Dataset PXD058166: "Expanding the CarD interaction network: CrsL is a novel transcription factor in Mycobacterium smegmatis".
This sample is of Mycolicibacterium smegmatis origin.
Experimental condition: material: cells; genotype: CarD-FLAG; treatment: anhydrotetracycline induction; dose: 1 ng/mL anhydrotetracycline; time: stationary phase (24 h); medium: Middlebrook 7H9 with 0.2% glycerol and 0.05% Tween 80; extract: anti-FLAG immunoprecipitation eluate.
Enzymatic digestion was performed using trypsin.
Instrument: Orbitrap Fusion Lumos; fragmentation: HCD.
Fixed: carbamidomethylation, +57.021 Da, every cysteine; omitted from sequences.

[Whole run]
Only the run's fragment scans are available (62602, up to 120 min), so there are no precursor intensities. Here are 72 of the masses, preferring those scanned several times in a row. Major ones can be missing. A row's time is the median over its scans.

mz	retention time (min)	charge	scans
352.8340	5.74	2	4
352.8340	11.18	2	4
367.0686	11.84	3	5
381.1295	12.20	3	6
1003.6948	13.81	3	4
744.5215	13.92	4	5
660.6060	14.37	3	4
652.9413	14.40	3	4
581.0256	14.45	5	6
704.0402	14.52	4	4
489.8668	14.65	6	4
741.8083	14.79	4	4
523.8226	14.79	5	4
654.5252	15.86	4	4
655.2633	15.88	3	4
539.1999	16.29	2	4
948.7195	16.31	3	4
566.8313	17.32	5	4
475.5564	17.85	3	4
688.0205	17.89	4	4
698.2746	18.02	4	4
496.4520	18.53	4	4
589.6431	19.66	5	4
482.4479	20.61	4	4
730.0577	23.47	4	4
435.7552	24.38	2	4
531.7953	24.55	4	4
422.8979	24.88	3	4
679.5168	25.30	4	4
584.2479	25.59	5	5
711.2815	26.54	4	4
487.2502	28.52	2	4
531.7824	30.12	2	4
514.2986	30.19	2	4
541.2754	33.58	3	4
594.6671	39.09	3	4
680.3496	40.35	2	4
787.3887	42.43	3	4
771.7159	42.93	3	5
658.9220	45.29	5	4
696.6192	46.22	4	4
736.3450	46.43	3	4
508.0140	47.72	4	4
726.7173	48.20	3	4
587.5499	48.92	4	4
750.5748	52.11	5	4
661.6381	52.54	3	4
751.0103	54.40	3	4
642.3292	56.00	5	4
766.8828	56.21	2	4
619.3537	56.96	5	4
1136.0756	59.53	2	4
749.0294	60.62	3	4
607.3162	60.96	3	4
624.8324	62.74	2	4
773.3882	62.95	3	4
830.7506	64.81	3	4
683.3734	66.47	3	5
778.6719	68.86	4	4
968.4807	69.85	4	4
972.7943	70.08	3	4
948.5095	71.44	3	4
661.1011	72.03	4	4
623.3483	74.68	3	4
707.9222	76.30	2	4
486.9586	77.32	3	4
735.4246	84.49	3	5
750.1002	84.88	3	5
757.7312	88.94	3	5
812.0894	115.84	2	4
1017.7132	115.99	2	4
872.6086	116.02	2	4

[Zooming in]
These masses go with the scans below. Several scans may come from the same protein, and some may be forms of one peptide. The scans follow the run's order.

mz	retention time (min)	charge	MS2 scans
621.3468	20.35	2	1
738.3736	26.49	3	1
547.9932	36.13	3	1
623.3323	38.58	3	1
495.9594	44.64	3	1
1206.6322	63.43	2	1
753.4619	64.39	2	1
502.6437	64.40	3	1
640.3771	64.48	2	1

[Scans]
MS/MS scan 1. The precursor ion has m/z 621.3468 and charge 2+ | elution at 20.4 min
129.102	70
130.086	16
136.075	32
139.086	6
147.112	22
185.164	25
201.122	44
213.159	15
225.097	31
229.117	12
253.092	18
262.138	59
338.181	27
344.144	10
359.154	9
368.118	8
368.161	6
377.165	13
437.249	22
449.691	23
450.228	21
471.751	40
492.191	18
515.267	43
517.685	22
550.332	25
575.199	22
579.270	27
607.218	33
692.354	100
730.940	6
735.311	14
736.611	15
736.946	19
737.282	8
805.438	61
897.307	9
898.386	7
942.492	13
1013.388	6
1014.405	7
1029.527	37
Possible peptides:
- VLSHIIESSTR [99%]
Fragment annotation:
185.16: a2+
201.12: internal LS
213.16: b2+
225.10: internal SH
338.18: internal LSH
437.25: b4+
450.23: y4+
471.75: y8++
515.27: y9++
550.33: b5+
579.27: y5+
692.35: y6+
805.44: y7+
942.49: y8+
1029.53: y9+

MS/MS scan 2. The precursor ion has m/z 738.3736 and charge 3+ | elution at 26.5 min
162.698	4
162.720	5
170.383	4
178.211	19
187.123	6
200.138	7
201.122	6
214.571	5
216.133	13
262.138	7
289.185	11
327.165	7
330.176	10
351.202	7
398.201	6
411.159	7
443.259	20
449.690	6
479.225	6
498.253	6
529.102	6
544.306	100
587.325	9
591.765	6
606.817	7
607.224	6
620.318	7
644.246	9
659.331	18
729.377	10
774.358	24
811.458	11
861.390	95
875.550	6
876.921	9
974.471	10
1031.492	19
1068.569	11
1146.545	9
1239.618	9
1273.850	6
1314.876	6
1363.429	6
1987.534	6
Possible peptides:
- SKNLPATVEGANGLSDDPGTAAK [99%]
Fragment annotation:
200.14: y2-H2O+
201.12: y2-NH3+
216.13: b2+
289.19: y3+
327.17: internal PGTA
330.18: b3+
398.20: internal PGTAA
443.26: b4+
479.23: y10-NH3++
498.25: internal PATVE
544.31: y6+
620.32: b13++
659.33: y7+
774.36: y8+
811.46: b8+
861.39: y9+
876.92: y19-H2O++
974.47: y10+
1031.49: y11+
1068.57: b11+
1239.62: b13+

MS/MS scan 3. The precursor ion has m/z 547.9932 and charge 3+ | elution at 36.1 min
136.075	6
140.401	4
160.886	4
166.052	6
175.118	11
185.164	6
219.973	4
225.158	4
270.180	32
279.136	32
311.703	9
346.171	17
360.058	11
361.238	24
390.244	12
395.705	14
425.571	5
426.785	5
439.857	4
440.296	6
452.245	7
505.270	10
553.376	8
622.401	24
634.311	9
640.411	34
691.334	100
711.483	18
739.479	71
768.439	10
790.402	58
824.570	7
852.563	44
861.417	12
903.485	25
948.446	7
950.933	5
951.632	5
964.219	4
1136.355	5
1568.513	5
Possible peptides:
- RALVLSVLVGEDSKR [99%]
Fragment annotation:
175.12: y1+
270.18: internal LVG
311.70: b6-H2O++
346.17: y6++
361.24: b7-H2O++
390.24: y3+
395.71: y7++
426.79: b8++
440.30: b4+
452.25: y8++
505.27: y4+
553.38: b5+
622.40: b6-H2O+
634.31: y5+
640.41: b6+
691.33: y6+
711.48: a7+
739.48: b7+
790.40: y7+
824.57: a8+
852.56: b8+
903.49: y8+
951.63: b9+

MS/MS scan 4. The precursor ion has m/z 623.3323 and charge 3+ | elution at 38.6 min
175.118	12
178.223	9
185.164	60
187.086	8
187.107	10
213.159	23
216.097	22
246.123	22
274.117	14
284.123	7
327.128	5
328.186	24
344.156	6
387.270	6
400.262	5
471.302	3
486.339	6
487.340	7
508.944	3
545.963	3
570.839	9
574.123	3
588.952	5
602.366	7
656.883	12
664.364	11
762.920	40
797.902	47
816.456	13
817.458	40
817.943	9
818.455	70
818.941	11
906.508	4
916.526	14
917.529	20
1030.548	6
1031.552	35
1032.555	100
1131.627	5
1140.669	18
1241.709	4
Possible peptides:
- SQQPDATPAQIVSRLEK [90%]
Fragment annotation:
216.10: b2+
327.13: b3-NH3+
344.16: b3+
570.84: y10++
656.88: y12++
762.92: y14++
817.94: y15-H2O++
1140.67: y10+
1241.71: y11+
Further peaks fit a co-eluting peptide: LVDVSQDVIVR, 2+, precursor 621.85. Ions: y1+ 175.12, b2+ 213.16, b3+ 328.19, y3+ 387.27, y4+ 486.34, y7+ 816.46, y9+ 1030.55

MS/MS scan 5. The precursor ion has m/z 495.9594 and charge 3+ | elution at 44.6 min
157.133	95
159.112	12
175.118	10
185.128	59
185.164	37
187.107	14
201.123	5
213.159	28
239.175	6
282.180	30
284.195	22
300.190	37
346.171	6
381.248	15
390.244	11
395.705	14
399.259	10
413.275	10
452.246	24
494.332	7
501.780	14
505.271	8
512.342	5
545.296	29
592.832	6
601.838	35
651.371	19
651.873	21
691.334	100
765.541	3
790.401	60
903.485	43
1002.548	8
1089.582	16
Compared with scan 3, this peptide measures about 156.10 Da lighter. The peaks in common include scan 3's y3+, y4+, y6+, y6++, y7+, y7++, y8+ and y8++. Moved by the same mass: scan 3's b4+ to 284.20 (b3+ here).
Possible peptides:
- ALVLSVLVGEDSKR [99%]
Fragment annotation:
157.13: a2+
159.11: internal SV-CO
175.12: y1+
185.13: b2+
185.16: internal LV-CO
187.11: internal SV
201.12: internal LS
213.16: internal LV
282.18: internal VLS-H2O
284.20: b3+
300.19: internal VLS
346.17: y6++
390.24: y3+
395.71: y7++
399.26: internal VLSV
413.28: internal LVLS
452.25: y8++
501.78: y9++
505.27: y4+
545.30: y10++
592.83: y11-H2O++
601.84: y11++
651.37: y12++
651.87: y12++ isotope
691.33: y6+
790.40: y7+
903.49: y8+
1002.55: y9+
1089.58: y10+

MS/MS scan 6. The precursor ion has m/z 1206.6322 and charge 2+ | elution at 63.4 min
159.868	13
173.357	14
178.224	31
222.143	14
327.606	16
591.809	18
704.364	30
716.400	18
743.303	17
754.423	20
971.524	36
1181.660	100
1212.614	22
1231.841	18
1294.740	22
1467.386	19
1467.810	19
Possible peptides:
- TSGAWLSDGAATLPLPAVSQLNSR [60%]
Fragment annotation:
704.36: y6+
971.52: y9+
1181.66: y11+
1294.74: y12+

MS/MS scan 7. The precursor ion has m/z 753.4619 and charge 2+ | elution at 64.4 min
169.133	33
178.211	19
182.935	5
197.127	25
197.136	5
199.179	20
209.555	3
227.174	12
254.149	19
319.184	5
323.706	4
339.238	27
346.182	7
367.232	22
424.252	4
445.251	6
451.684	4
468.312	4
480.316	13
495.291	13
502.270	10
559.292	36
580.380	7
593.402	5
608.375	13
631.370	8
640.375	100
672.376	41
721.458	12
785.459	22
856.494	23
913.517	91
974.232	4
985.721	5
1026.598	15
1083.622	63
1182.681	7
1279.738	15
Possible peptides:
- LLPVGIGALIGGVGNR [99%]
Fragment annotation:
169.13: internal PV-CO
197.13: internal PV
199.18: a2+
227.17: b2+
254.15: internal PVG
346.18: y3+
367.23: internal LPVG
424.25: internal PVGIG
445.25: y4+
480.32: b5+
495.29: internal PVGIGA
502.27: y5+
559.29: y6+
593.40: b6+
640.38: y14++
672.38: y7+
721.46: b8+
785.46: y8+
856.49: y9+
913.52: y10+
1026.60: y11+
1083.62: y12+
1182.68: y13+
1279.74: y14+

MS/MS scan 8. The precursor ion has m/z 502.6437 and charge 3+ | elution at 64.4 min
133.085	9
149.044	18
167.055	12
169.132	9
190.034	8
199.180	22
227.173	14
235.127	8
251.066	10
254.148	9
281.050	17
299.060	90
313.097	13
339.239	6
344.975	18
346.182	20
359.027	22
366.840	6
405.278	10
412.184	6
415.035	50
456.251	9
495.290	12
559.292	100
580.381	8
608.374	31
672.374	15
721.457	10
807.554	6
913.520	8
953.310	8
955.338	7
Same neutral mass as scan 7, at another charge and at about the same time. Shared peaks include that scan's b2+, b8+, y3+, y6+, y7+ and y10+.
Possible peptides:
- LLPVGIGALIGGVGNR [90%]
Fragment annotation:
199.18: a2+
227.17: b2+
254.15: internal PVG
346.18: y3+
495.29: internal PVGIGA
559.29: y6+
672.37: y7+
721.46: b8+
913.52: y10+

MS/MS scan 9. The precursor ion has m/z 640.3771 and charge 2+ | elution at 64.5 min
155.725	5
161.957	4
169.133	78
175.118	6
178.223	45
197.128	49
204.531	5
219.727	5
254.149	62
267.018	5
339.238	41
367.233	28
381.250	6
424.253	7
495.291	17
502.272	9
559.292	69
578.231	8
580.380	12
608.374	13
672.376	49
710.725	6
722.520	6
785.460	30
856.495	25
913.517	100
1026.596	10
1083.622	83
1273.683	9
Against scan 7, this peptide measures about 226.17 Da lighter. Recurring here: scan 7's y5+, y6+, y7+, y8+, y9+, y10+, y11+ and y12+. Moved by the same mass: scan 7's b5+ to 254.15 (b3+ here), b6+ to 367.23 (b4+ here), b8+ to 495.29 (b6+ here).
Possible peptides:
- PVGIGALIGGVGNR [99%]
Fragment annotation:
169.13: a2+
175.12: y1+
197.13: b2+
254.15: b3+
339.24: a4+
367.23: b4+
424.25: b5+
495.29: b6+
502.27: y5+
559.29: y6+
580.38: a7+
608.37: b7+
672.38: y7+
785.46: y8+
856.50: y9+
913.52: y10+
1026.60: y11+
1083.62: y12+

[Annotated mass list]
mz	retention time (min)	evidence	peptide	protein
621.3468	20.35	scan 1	VLSHIIESSTR	EcsC protein family protein (A0R2B0)
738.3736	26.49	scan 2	SKNLPATVEGANGLSDDPGTAAK	EcsC protein family protein (A0R2B0)
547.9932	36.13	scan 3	RALVLSVLVGEDSKR	EcsC protein family protein (A0R2B0)
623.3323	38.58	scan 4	SQQPDATPAQIVSRLEK	EcsC protein family protein (A0R2B0)
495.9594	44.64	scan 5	ALVLSVLVGEDSKR	EcsC protein family protein (A0R2B0)
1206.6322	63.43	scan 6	TSGAWLSDGAATLPLPAVSQLNSR (uncertain)	EcsC protein family protein (A0R2B0), if the peptide is right
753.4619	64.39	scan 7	LLPVGIGALIGGVGNR	EcsC protein family protein (A0R2B0)
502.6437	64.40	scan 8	LLPVGIGALIGGVGNR	EcsC protein family protein (A0R2B0)
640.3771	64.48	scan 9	PVGIGALIGGVGNR	EcsC protein family protein (A0R2B0)

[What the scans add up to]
- Scans 1, 2, 3, 4, 5, 7, 8 and 9: 7 peptides of EcsC protein family protein (MSMEG_5048, A0R2B0). These scans cover residues 8-41, 56-72, 136-150 and 205-220 of its 253 residues. Scan 6 may belong here too.